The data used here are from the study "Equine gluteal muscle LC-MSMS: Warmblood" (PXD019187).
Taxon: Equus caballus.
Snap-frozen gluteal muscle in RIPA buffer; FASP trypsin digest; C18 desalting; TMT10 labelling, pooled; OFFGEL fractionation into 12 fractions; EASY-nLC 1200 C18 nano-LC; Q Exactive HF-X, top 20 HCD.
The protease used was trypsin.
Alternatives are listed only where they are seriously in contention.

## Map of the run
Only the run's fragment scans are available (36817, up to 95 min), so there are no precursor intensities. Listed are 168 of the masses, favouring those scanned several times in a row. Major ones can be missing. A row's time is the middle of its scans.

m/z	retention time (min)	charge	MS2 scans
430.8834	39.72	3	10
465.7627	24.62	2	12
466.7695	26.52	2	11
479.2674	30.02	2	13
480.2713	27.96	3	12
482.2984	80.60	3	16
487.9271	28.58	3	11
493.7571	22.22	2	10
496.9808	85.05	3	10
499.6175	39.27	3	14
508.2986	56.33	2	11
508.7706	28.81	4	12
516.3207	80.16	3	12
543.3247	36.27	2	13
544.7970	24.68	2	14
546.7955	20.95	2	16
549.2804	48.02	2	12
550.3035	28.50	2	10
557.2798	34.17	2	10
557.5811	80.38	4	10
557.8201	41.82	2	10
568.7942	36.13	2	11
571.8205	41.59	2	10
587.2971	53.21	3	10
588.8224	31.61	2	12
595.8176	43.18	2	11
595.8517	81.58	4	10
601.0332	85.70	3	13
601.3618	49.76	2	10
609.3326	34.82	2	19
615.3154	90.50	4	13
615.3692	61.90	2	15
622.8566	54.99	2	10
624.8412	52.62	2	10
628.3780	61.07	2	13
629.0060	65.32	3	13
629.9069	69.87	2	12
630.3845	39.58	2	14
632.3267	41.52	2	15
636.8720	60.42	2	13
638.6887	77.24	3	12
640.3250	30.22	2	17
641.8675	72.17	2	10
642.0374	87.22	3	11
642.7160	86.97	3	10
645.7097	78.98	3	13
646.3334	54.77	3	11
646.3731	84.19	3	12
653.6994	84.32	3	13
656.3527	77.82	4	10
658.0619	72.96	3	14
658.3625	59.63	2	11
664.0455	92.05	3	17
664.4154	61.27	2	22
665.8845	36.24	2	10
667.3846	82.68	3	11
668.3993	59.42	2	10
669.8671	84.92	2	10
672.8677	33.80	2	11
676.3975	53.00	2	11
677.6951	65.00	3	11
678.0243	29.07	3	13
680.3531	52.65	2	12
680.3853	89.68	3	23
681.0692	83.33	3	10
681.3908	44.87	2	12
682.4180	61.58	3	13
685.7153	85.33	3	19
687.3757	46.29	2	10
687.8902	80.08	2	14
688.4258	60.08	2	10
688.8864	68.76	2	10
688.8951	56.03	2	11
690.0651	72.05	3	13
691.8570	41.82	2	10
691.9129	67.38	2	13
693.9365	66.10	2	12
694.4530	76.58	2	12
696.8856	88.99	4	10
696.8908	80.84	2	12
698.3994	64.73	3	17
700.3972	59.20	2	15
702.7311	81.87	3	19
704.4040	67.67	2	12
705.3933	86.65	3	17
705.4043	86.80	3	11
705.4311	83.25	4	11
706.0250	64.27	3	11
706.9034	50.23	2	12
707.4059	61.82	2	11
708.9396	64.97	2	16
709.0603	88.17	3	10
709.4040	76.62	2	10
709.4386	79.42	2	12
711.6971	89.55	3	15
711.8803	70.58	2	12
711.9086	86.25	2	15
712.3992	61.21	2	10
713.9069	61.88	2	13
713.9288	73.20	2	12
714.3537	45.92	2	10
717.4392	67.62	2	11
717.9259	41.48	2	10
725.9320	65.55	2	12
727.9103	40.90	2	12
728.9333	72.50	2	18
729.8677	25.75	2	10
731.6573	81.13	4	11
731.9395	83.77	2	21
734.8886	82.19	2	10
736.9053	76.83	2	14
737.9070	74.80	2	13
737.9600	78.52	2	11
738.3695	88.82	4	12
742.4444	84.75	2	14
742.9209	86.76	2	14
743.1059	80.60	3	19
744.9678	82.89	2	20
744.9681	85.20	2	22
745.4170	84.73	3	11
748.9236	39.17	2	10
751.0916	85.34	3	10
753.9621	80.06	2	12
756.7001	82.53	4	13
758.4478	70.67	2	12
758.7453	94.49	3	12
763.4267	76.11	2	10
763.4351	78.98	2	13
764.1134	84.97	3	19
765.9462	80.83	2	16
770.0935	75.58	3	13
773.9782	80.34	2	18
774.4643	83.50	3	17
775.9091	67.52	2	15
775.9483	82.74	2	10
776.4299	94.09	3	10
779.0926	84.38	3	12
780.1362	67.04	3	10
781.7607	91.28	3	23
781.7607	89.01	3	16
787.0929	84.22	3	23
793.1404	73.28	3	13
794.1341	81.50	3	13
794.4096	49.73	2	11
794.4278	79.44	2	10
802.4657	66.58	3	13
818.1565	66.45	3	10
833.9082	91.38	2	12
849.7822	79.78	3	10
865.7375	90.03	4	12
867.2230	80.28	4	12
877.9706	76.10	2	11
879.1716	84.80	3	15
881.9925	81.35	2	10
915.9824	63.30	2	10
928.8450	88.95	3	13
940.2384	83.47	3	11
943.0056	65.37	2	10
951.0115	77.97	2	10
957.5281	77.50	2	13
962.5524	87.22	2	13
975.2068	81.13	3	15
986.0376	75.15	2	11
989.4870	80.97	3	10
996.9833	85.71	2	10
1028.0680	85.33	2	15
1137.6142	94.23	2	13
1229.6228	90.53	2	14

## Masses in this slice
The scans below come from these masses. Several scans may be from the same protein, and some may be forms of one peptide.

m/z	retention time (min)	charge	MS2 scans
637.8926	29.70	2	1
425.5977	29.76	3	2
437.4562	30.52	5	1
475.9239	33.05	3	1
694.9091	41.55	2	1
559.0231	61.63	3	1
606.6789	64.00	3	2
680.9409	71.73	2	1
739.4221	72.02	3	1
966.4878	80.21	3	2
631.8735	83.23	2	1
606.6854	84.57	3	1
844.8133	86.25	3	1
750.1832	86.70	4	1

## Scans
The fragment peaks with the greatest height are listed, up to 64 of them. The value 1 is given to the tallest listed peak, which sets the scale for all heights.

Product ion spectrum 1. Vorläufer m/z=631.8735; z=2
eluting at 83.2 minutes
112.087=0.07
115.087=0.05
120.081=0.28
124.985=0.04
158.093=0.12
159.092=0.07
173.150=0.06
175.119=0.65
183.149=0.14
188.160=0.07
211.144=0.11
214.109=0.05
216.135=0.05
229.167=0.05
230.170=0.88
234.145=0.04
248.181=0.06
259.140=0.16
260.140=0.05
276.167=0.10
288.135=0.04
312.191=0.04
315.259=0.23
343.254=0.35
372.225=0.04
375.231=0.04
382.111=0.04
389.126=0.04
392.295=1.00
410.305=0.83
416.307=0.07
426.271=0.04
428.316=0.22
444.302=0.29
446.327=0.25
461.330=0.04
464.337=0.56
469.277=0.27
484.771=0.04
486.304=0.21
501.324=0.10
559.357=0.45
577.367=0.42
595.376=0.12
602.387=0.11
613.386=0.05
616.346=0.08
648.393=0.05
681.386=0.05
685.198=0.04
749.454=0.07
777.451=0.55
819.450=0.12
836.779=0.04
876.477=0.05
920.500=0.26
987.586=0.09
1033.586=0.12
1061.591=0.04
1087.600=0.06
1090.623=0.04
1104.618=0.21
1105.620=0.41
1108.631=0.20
Interpretation: [TMT6plex]-LTWFPLTR
Probability correct: 99%
Lower-ranked matches: none close
From: Dysferlin (DYSF, A0A9L0R8C2)
Fragment annotation:
112.087  imm R-NH3
120.081  imm F
158.093  y1-NH3
159.092  imm W
175.119  y1
230.170  whole tag
259.140  y2-NH3
260.140  y2-NH3 isotope
276.167  y2
312.191  internal-PLT
315.259  a1
343.254  b1
372.225  y3-NH3
416.307  a2
444.302  b2
469.277  y4-NH3
486.304  y4
602.387  a3
616.346  y5-NH3
749.454  a4
777.451  b4
819.450  y6
920.500  y7
987.586  b6

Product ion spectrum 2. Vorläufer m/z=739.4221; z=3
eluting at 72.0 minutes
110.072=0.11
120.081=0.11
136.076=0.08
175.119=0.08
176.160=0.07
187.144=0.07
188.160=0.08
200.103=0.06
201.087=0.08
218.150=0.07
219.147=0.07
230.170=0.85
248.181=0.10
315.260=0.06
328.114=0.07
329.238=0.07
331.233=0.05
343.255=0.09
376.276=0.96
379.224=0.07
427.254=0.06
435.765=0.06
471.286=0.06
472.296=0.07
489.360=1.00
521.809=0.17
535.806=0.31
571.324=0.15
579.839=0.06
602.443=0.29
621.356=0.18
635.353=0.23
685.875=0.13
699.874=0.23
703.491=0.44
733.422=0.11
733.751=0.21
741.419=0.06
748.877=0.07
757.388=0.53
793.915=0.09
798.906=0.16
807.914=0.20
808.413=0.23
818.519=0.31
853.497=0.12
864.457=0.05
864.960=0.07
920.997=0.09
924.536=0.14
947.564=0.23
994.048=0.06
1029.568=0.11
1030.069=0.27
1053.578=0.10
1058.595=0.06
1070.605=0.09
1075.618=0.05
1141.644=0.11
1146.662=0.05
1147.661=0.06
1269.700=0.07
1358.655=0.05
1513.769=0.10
Interpretation: [TMT6plex]-IERELAEAQEDTILK[TMT6plex]
Probability correct: 99%
Lower-ranked matches: none close
From: Solute carrier family 49 member 3 (SLC49A3, F7AES0)
Fragment annotation:
200.103  internal-AQ
201.087  internal-AE
230.170  whole tag
315.260  a1
343.255  b1
376.276  y1
379.224  b4(2+)
427.254  b5-NH3(2+)
435.765  b5(2+)
471.286  b6(2+)
472.296  b2
489.360  y2
535.806  b7(2+)
571.324  b8(2+)
602.443  y3
635.353  b9(2+)
699.874  b10(2+)
703.491  y4
733.422  precursor-H2O(3+)
733.751  precursor-NH3(3+)
748.877  b11-NH3(2+)
757.388  b11(2+)
798.906  b12-H2O(2+)
807.914  b12(2+)
808.413  b12(2+) isotope
818.519  y5
853.497  b5-NH3
864.457  b13(2+)
864.960  b13(2+) isotope
920.997  b14(2+)
924.536  b6-NH3
947.564  y6
1053.578  b7-NH3
1058.595  y7-NH3
1070.605  b7
1075.618  y7
1141.644  b8
1146.662  y8
1147.661  y8 isotope
1269.700  b9
1513.769  b11

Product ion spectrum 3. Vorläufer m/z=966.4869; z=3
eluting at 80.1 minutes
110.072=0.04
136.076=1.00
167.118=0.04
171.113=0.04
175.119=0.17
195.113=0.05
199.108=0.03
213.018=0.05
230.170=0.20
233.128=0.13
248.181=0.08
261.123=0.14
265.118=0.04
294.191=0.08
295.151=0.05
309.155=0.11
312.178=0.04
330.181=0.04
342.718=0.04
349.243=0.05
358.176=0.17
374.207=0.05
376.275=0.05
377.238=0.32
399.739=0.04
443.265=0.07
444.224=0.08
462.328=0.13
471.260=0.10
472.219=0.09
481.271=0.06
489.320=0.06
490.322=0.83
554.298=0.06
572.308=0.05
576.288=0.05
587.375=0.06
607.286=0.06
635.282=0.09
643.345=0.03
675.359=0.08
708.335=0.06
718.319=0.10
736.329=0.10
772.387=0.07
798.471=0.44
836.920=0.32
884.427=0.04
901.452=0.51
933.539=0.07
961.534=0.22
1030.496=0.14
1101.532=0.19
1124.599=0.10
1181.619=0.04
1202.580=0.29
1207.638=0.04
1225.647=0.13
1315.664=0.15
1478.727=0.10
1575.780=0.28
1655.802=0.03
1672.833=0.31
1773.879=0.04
Interpretation: [TMT6plex]-FIPPNYYTPPYLTAEPEVTYHR
Probability correct: 99%
Lower-ranked matches: none close
From: [Pyruvate dehydrogenase [acetyl-transferring]]-phosphatase 1, mitochondrial (PDP1, A0A5F5PN82)
Fragment annotation:
110.072  imm H
136.076  imm Y
167.118  internal-PP-CO
171.113  internal-TP-CO
175.119  y1
195.113  internal-PP
199.108  internal-TP
230.170  whole tag
233.128  internal-PY-CO
261.123  internal-PY
265.118  internal-YT
295.151  y2-NH3
309.155  internal-PPN
312.178  y2
349.243  a1
358.176  internal-PPY
374.207  internal-PYL
377.238  b1
462.328  a2
471.260  internal-PPYL
472.219  internal-PPNY
490.322  b2
572.308  internal-PPYLT
576.288  y4
587.375  b3
635.282  internal-PPNYY
643.345  internal-PPYLTA
675.359  y5
736.329  internal-PPNYYT
798.471  b5
836.920  y14(2+)
884.427  y7-NH3
901.452  y7
933.539  a6
961.534  b6
1030.496  y8
1101.532  y9
1124.599  b7
1202.580  y10
1207.638  b8-H2O
1225.647  b8
1315.664  y11
1478.727  y12
1575.780  y13
1655.802  y14-NH3
1672.833  y14
1773.879  y15

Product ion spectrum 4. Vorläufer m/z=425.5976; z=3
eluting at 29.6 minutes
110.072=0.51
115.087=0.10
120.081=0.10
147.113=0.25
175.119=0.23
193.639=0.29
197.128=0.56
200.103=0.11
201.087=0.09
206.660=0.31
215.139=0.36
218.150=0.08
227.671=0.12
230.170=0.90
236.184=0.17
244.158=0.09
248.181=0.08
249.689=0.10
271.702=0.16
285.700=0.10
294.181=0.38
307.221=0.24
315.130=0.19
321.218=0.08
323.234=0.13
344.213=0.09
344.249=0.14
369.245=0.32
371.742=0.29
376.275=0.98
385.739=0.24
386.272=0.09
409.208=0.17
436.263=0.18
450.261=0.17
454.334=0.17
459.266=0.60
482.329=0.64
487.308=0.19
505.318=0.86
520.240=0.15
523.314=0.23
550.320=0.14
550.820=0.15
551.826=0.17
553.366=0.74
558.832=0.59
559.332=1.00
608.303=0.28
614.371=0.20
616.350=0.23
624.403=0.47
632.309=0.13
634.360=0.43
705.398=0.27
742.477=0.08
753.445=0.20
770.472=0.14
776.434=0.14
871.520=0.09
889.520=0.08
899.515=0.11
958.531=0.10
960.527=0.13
Interpretation: [TMT6plex]-RIAAEEK[TMT6plex]
Probability correct: 98%
Lower-ranked matches: none close
From: Solute carrier family 49 member 3 (SLC49A3, F7AES0)
Fragment annotation:
193.639  b1(2+)
230.170  whole tag
244.158  y2-H2O(2+)
285.700  b3(2+)
321.218  b4(2+)
376.275  y1
385.739  b5(2+)
386.272  b1
450.261  b6(2+)
482.329  b2-NH3
487.308  y2-H2O
505.318  y2
553.366  b3-NH3
616.350  y3-H2O
624.403  b4-NH3
634.360  y3
705.398  y4
742.477  a5
753.445  b5-NH3
770.472  b5
776.434  y5
871.520  a6
889.520  y6
899.515  b6

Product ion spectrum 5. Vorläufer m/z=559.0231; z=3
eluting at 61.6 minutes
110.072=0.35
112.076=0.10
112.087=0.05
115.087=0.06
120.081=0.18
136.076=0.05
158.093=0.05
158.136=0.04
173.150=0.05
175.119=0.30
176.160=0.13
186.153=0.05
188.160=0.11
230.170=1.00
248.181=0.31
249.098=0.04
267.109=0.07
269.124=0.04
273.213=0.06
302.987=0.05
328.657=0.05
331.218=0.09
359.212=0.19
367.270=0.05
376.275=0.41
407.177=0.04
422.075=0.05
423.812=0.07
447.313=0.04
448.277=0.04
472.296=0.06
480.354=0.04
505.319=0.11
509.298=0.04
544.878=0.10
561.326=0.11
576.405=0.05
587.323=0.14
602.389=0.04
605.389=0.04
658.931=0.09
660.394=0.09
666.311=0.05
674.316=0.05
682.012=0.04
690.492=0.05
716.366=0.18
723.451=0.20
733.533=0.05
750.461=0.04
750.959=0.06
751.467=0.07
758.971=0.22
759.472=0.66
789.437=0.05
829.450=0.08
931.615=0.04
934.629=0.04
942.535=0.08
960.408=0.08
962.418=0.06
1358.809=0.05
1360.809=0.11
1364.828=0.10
Interpretation: [TMT6plex]-ELK[TMT6plex]LEVEK[TMT6plex]
Probability correct: 75%
Lower-ranked matches: none close
From: Filamin A interacting protein 1 (FILIP1, A0A9L0R3Y8), if the peptide is right
Fragment annotation:
230.170  whole tag
331.218  a1
359.212  b1
376.275  y1
472.296  b2
505.319  y2
602.389  y6(2+)
658.931  y7(2+)

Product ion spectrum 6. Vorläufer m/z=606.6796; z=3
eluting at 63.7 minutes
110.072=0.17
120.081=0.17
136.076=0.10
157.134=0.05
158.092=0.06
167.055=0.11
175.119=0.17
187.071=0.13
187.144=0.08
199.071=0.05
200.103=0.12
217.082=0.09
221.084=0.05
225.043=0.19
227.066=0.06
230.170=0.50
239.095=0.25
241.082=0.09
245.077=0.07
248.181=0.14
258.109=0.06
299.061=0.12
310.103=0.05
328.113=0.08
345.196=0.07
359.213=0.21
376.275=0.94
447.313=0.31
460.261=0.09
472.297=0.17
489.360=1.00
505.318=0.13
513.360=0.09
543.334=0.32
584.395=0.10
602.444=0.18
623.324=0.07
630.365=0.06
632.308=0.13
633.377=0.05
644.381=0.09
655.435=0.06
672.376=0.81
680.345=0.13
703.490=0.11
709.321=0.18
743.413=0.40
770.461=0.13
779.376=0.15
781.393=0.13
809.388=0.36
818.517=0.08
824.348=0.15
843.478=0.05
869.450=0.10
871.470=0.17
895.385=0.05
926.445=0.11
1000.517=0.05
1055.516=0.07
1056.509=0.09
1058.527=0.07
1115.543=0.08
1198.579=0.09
Against scan 2, the neutral mass is about 398.23 Da lighter. Recurring here: that scan's y1, y2, y3, y4 and y5. Shifted by that mass: that scan's b7 to 672.376 (b4 here), b8 to 743.413 (b5 here), b9 to 871.470 (b6 here), b11 to 1115.543 (b8 here).
Interpretation: [TMT6plex]-ELAEAQEDTILK[TMT6plex]
Probability correct: 99%
Lower-ranked matches: none close
From: Solute carrier family 49 member 3 (SLC49A3, F7AES0)
Fragment annotation:
199.071  internal-DT-H2O
200.103  internal-AQ
217.082  internal-DT
227.066  internal-ED-H2O
230.170  whole tag
245.077  internal-ED
258.109  internal-QE
359.213  b1
376.275  y1
472.297  b2
489.360  y2
543.334  b3
602.444  y3
644.381  a4
672.376  b4
703.490  y4
743.413  b5
818.517  y5
843.478  a6
871.470  b6
1000.517  b7
1115.543  b8
1198.579  b9-H2O

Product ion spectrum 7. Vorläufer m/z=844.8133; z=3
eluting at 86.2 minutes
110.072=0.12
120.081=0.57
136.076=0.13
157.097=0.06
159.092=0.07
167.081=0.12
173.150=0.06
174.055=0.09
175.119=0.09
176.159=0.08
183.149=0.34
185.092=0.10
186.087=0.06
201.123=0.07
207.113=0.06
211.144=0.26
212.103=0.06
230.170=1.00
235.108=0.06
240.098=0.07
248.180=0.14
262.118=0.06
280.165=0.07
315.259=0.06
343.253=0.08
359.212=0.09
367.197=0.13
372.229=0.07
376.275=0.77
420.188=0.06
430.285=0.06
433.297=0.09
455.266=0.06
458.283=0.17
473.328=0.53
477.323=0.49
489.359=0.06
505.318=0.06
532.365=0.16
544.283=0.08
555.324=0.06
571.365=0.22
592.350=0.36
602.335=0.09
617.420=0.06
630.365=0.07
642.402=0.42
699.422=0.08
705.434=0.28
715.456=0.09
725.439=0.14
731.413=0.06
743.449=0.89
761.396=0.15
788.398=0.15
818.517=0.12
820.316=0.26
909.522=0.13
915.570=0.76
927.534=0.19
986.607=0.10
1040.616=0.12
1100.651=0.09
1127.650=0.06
Interpretation: [TMT6plex]-EVLATPSLSASFNAPLLDTK[TMT6plex]
Probability correct: 99%
Lower-ranked matches: none close
From: Dysferlin (DYSF, A0A9L0R8C2)
Fragment annotation:
120.081  imm F
157.097  internal-PS-CO
167.081  internal-PS-H2O
183.149  internal-PL-CO
185.092  internal-PS
186.087  internal-NA
201.123  internal-SL
207.113  internal-SF-CO
211.144  internal-PL
230.170  whole tag
235.108  internal-SF
262.118  internal-FN
359.212  b1
376.275  y1
420.188  internal-ASFN
430.285  a2
458.283  b2
477.323  y2
571.365  b3
592.350  y3
642.402  b4
705.434  y4
715.456  a5
725.439  b5-H2O
743.449  b5
818.517  y5
909.522  b7-H2O
915.570  y6
927.534  b7
986.607  y7
1040.616  b8
1100.651  y8
1127.650  b9

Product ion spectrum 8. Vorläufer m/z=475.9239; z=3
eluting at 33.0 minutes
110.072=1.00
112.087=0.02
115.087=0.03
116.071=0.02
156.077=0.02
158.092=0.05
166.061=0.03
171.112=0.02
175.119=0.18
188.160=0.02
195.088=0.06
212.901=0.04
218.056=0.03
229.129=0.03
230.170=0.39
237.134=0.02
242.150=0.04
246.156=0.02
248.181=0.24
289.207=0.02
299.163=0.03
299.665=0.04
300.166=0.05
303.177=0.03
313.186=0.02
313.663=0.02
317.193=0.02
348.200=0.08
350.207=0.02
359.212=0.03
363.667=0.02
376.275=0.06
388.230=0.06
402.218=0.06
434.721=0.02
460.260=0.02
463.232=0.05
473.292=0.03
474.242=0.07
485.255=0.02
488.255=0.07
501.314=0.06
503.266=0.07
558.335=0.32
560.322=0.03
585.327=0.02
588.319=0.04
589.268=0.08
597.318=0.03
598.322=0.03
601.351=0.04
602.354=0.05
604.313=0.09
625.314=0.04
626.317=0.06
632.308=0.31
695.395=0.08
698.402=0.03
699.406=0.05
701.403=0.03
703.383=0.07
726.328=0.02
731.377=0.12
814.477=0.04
Interpretation: [TMT6plex]-GDTEVHGLAAAR
Probability correct: 99%
Lower-ranked matches: none close
From: Nitric oxide synthase 1 (NOS1, A0A3Q2HV61)
Fragment annotation:
110.072  imm H
112.087  imm R-NH3
158.092  y1-NH3
171.112  internal-GL
175.119  y1
195.088  internal-HG
229.129  y2-NH3
230.170  whole tag
237.134  internal-VH
242.150  internal-GLA
246.156  y2
300.166  y3-NH3
313.186  internal-GLAA
317.193  y3
348.200  y7(2+)
388.230  y4
402.218  b2
434.721  b6(2+)
463.232  b7(2+)
485.255  b3-H2O
501.314  y5
503.266  b3
558.335  y6
604.313  a4
632.308  b4
695.395  y7
703.383  a5
731.377  b5

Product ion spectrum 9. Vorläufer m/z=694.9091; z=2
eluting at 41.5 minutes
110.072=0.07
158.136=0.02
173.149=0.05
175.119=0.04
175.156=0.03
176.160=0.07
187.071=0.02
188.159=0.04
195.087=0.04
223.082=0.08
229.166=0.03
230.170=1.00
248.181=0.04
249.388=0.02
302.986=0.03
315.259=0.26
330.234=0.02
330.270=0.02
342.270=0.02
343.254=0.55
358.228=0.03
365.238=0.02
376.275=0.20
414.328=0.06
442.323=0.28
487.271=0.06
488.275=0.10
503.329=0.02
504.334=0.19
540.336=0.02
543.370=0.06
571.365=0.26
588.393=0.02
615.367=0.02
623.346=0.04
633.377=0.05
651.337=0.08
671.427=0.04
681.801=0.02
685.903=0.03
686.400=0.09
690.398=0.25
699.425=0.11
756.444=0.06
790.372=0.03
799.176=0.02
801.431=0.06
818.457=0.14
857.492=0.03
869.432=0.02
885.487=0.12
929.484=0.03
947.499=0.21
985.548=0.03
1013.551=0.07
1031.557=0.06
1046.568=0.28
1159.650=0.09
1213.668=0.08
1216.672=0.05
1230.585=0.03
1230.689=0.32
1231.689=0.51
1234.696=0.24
Interpretation: [TMT6plex]-LVEQGEQK[TMT6plex]
Probability correct: 99%
Lower-ranked matches: none close
From: Dysferlin (DYSF, A0A9L0R8C2)
Fragment annotation:
187.071  internal-GE
230.170  whole tag
315.259  a1
343.254  b1
376.275  y1
414.328  a2
442.323  b2
504.334  y2
543.370  a3
571.365  b3
615.367  y3-H2O
633.377  y3
671.427  a4
685.903  precursor-H2O(2+)
686.400  precursor-NH3(2+)
690.398  y4
699.425  b4
756.444  b5
801.431  y5-NH3
818.457  y5
857.492  a6
885.487  b6
929.484  y6-H2O
947.499  y6
985.548  a7
1013.551  b7
1046.568  y7

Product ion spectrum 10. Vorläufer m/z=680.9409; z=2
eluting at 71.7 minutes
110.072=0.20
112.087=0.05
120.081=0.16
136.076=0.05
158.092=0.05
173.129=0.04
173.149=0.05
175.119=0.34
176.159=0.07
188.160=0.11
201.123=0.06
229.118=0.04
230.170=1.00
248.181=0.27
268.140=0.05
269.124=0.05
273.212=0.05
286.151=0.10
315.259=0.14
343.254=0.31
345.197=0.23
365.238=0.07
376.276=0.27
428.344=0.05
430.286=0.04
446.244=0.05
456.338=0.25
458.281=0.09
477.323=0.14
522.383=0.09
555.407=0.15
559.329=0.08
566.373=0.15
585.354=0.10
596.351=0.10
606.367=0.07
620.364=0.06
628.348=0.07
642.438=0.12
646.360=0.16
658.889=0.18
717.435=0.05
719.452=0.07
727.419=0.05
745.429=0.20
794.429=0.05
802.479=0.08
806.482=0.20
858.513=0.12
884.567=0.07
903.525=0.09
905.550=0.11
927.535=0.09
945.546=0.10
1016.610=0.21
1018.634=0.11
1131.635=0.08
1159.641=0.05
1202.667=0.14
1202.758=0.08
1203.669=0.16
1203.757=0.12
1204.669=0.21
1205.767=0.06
Interpretation: [TMT6plex]-LLVSLETK[TMT6plex]
Probability correct: 99%
Lower-ranked matches: none close
From: Dysferlin (DYSF, A0A9L0R8C2)
Fragment annotation:
230.170  whole tag
315.259  a1
343.254  b1
376.276  y1
428.344  a2
456.338  b2
477.323  y2
555.407  b3
606.367  y3
642.438  b4
719.452  y4
806.482  y5
884.567  b6
905.550  y6
1018.634  y7
Probable second peptide in the scan: [TMT6plex]-DLTSVLSLQR [z=2] - y1 175.119, b2 458.281, b3 559.329, b4 646.360, b5 745.429, y7 802.479, b6 858.513, y8 903.525, b7 945.546, y9 1016.610

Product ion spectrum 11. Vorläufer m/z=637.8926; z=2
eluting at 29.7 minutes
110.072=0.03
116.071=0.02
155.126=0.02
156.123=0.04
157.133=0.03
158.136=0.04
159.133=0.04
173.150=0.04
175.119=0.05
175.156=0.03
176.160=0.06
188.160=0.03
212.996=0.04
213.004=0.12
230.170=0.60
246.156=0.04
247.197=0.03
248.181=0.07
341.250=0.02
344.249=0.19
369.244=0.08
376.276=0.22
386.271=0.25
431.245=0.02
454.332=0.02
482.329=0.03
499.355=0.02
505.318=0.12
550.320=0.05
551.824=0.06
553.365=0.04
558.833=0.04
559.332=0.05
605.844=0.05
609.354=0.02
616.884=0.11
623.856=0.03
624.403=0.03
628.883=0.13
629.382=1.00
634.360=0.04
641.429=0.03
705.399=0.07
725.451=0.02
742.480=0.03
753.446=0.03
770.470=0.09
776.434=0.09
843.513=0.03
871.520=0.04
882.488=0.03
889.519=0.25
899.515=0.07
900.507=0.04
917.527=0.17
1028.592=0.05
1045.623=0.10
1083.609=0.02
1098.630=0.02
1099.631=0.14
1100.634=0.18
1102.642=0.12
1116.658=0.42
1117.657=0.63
The same neutral mass as scan 4, in a different charge state and at about the same time. The peaks in common include that scan's b5, b6, y1, y2, y3, y4, y5 and y6.
Interpretation: [TMT6plex]-RIAAEEK[TMT6plex]
Probability correct: 98%
Lower-ranked matches: none close
From: Solute carrier family 49 member 3 (SLC49A3, F7AES0)
Fragment annotation:
230.170  whole tag
376.276  y1
386.271  b1
482.329  b2-NH3
499.355  b2
505.318  y2
553.365  b3-NH3
624.403  b4-NH3
629.382  precursor-NH3(2+)
634.360  y3
641.429  b4
705.399  y4
742.480  a5
753.446  b5-NH3
770.470  b5
776.434  y5
871.520  a6
882.488  b6-NH3
889.519  y6
899.515  b6
900.507  b6 isotope

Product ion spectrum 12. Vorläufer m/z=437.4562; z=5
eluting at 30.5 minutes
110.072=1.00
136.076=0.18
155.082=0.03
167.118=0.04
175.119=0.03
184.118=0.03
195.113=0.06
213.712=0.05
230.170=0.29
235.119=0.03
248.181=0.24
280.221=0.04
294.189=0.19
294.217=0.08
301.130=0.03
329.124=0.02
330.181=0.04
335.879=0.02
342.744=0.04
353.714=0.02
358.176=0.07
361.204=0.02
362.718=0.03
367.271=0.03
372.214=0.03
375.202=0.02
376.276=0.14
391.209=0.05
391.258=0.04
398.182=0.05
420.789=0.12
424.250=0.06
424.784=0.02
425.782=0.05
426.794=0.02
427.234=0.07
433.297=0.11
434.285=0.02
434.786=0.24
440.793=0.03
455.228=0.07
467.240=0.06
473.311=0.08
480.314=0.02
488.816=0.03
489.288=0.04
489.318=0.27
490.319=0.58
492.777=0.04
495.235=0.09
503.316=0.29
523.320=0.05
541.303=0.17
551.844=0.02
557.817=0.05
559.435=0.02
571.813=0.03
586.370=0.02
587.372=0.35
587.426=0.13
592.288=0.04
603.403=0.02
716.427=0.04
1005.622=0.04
Interpretation: [TMT6plex]-K[TMT6plex]PPSHPPPYHPGGK[TMT6plex]
Probability correct: 99%
Lower-ranked matches: none close
From: Dysferlin (DYSF, A0A9L0R8C2)
Fragment annotation:
110.072  imm H
136.076  imm Y
155.082  internal-PG
167.118  internal-PP-CO
195.113  internal-PP
230.170  whole tag
235.119  internal-HP
294.189  y4(2+)
294.217  b1(2+)
301.130  internal-YH
335.879  b5(3+)
342.744  b2(2+)
358.176  internal-PPY
361.204  y8(3+)
362.718  y5(2+)
376.276  y1
398.182  internal-PYH
425.782  b4-H2O(2+)
433.297  y2
434.786  b4(2+)
455.228  internal-PPPY
490.319  y3
492.777  y7(2+)
495.235  internal-PPYH
503.316  b5(2+)
541.303  y8(2+)
551.844  b6(2+)
559.435  a1
587.372  y4
587.426  b1
592.288  internal-PPPYH
1005.622  b5

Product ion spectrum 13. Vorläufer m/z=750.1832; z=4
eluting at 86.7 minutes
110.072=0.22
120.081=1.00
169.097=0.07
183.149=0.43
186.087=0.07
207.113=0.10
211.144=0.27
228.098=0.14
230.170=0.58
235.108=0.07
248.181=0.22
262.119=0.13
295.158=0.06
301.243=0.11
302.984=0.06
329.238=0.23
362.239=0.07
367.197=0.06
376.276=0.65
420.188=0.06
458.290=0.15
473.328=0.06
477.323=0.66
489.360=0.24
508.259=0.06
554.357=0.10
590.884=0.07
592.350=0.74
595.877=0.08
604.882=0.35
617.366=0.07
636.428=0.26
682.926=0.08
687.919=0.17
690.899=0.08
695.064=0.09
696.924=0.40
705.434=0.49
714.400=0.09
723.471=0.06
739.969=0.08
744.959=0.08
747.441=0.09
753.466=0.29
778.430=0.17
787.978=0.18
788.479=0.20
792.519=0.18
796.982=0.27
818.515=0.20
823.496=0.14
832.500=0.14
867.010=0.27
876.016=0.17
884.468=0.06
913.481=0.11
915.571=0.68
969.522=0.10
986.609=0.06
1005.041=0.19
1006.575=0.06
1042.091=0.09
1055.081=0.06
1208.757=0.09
Compared with scan 7, the neutral mass is about 465.29 Da heavier. Shared peaks include scan 7's y1, y2, y3, y4, y5, y6 and y7. Shifted by that mass: scan 7's b5 to 1208.757 (b9 here).
Interpretation: [TMT6plex]-VPLREVLATPSLSASFNAPLLDTK[TMT6plex]
Probability correct: 99%
Lower-ranked matches: none close
From: Dysferlin (DYSF, A0A9L0R8C2)
Fragment annotation:
120.081  imm F
169.097  internal-AP
183.149  internal-PL-CO
186.087  internal-NA
207.113  internal-SF-CO
211.144  internal-PL
230.170  whole tag
235.108  internal-SF
262.119  internal-FN
301.243  a1
329.238  b1
376.276  y1
420.188  internal-ASFN
458.290  y6(2+)
477.323  y2
554.357  b8(2+)
592.350  y3
595.877  b9-H2O(2+)
604.882  b9(2+)
687.919  b11-H2O(2+)
696.924  b11(2+)
705.434  y4
744.959  b12-NH3(2+)
753.466  b12(2+)
787.978  b13-H2O(2+)
788.479  b13-H2O(2+) isotope
796.982  b13(2+)
818.515  y5
823.496  b14-H2O(2+)
832.500  b14(2+)
867.010  b15-H2O(2+)
876.016  b15(2+)
915.571  y6
986.609  y7
1006.575  b17(2+)
1042.091  b18(2+)
1208.757  b9

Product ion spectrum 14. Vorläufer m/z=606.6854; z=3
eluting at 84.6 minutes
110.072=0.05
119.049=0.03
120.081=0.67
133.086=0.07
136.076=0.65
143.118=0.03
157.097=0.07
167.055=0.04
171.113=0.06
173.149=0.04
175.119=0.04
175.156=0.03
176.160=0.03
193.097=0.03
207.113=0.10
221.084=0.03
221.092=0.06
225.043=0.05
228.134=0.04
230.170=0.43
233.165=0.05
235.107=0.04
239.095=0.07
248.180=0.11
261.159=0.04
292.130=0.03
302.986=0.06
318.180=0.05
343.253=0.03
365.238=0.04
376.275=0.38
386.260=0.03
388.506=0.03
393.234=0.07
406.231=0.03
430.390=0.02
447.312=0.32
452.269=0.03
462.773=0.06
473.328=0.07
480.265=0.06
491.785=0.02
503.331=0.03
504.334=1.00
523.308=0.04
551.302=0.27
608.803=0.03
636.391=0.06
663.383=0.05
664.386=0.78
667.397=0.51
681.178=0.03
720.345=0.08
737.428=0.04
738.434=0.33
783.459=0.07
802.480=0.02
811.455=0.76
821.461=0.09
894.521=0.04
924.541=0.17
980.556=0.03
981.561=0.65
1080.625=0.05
Interpretation: [TMT6plex]-YSALFLGVAYGAK[TMT6plex]
Probability correct: 99%
Lower-ranked matches: none close
From: Solute carrier family 49 member 3 (SLC49A3, F7AES0)
Fragment annotation:
120.081  imm F
136.076  imm Y
143.118  internal-LG-CO
157.097  internal-GV
171.113  internal-LG
193.097  internal-YG-CO
207.113  internal-AY-CO
221.092  internal-YG
228.134  internal-GVA
230.170  whole tag
233.165  internal-LF-CO
235.107  internal-AY
261.159  internal-LF
292.130  internal-AYG
318.180  internal-FLG
365.238  a1
376.275  y1
393.234  b1
447.312  y2
452.269  a2
480.265  b2
504.334  y3
523.308  a3
551.302  b3
636.391  a4
664.386  b4
667.397  y4
738.434  y5
783.459  a5
811.455  b5
894.521  y7
924.541  b6
981.561  b7
1080.625  b8

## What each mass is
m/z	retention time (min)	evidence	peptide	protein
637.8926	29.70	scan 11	[TMT6plex]-RIAAEEK[TMT6plex]	SLC49A3
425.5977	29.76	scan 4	[TMT6plex]-RIAAEEK[TMT6plex]	SLC49A3
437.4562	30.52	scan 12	[TMT6plex]-K[TMT6plex]PPSHPPPYHPGGK[TMT6plex]	DYSF
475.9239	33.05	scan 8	[TMT6plex]-GDTEVHGLAAAR	NOS1
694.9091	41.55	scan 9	[TMT6plex]-LVEQGEQK[TMT6plex]	DYSF
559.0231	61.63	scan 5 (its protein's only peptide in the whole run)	[TMT6plex]-ELK[TMT6plex]LEVEK[TMT6plex] (uncertain)	FILIP1, if the peptide is right (rests on one peptide)
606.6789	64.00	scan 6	[TMT6plex]-ELAEAQEDTILK[TMT6plex]	SLC49A3
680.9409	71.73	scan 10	[TMT6plex]-LLVSLETK[TMT6plex]	DYSF
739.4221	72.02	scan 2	[TMT6plex]-IERELAEAQEDTILK[TMT6plex]	SLC49A3
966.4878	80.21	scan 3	[TMT6plex]-FIPPNYYTPPYLTAEPEVTYHR	PDP1
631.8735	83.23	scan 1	[TMT6plex]-LTWFPLTR	DYSF
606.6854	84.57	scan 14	[TMT6plex]-YSALFLGVAYGAK[TMT6plex]	SLC49A3
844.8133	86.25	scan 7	[TMT6plex]-EVLATPSLSASFNAPLLDTK[TMT6plex]	DYSF
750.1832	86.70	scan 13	[TMT6plex]-VPLREVLATPSLSASFNAPLLDTK[TMT6plex]	DYSF

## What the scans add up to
- Scans 1, 7, 9, 10, 12 and 13: 6 peptides of Dysferlin (DYSF, A0A9L0R8C2). These scans cover residues 340-363, 475-488, 843-858 and 1542-1549 of its 2388 residues.
- Scans 2, 4, 6, 11 and 14: 4 peptides of Solute carrier family 49 member 3 (SLC49A3, F7AES0). These scans cover residues 538-550, 564-570 and 579-593 of its 593 residues.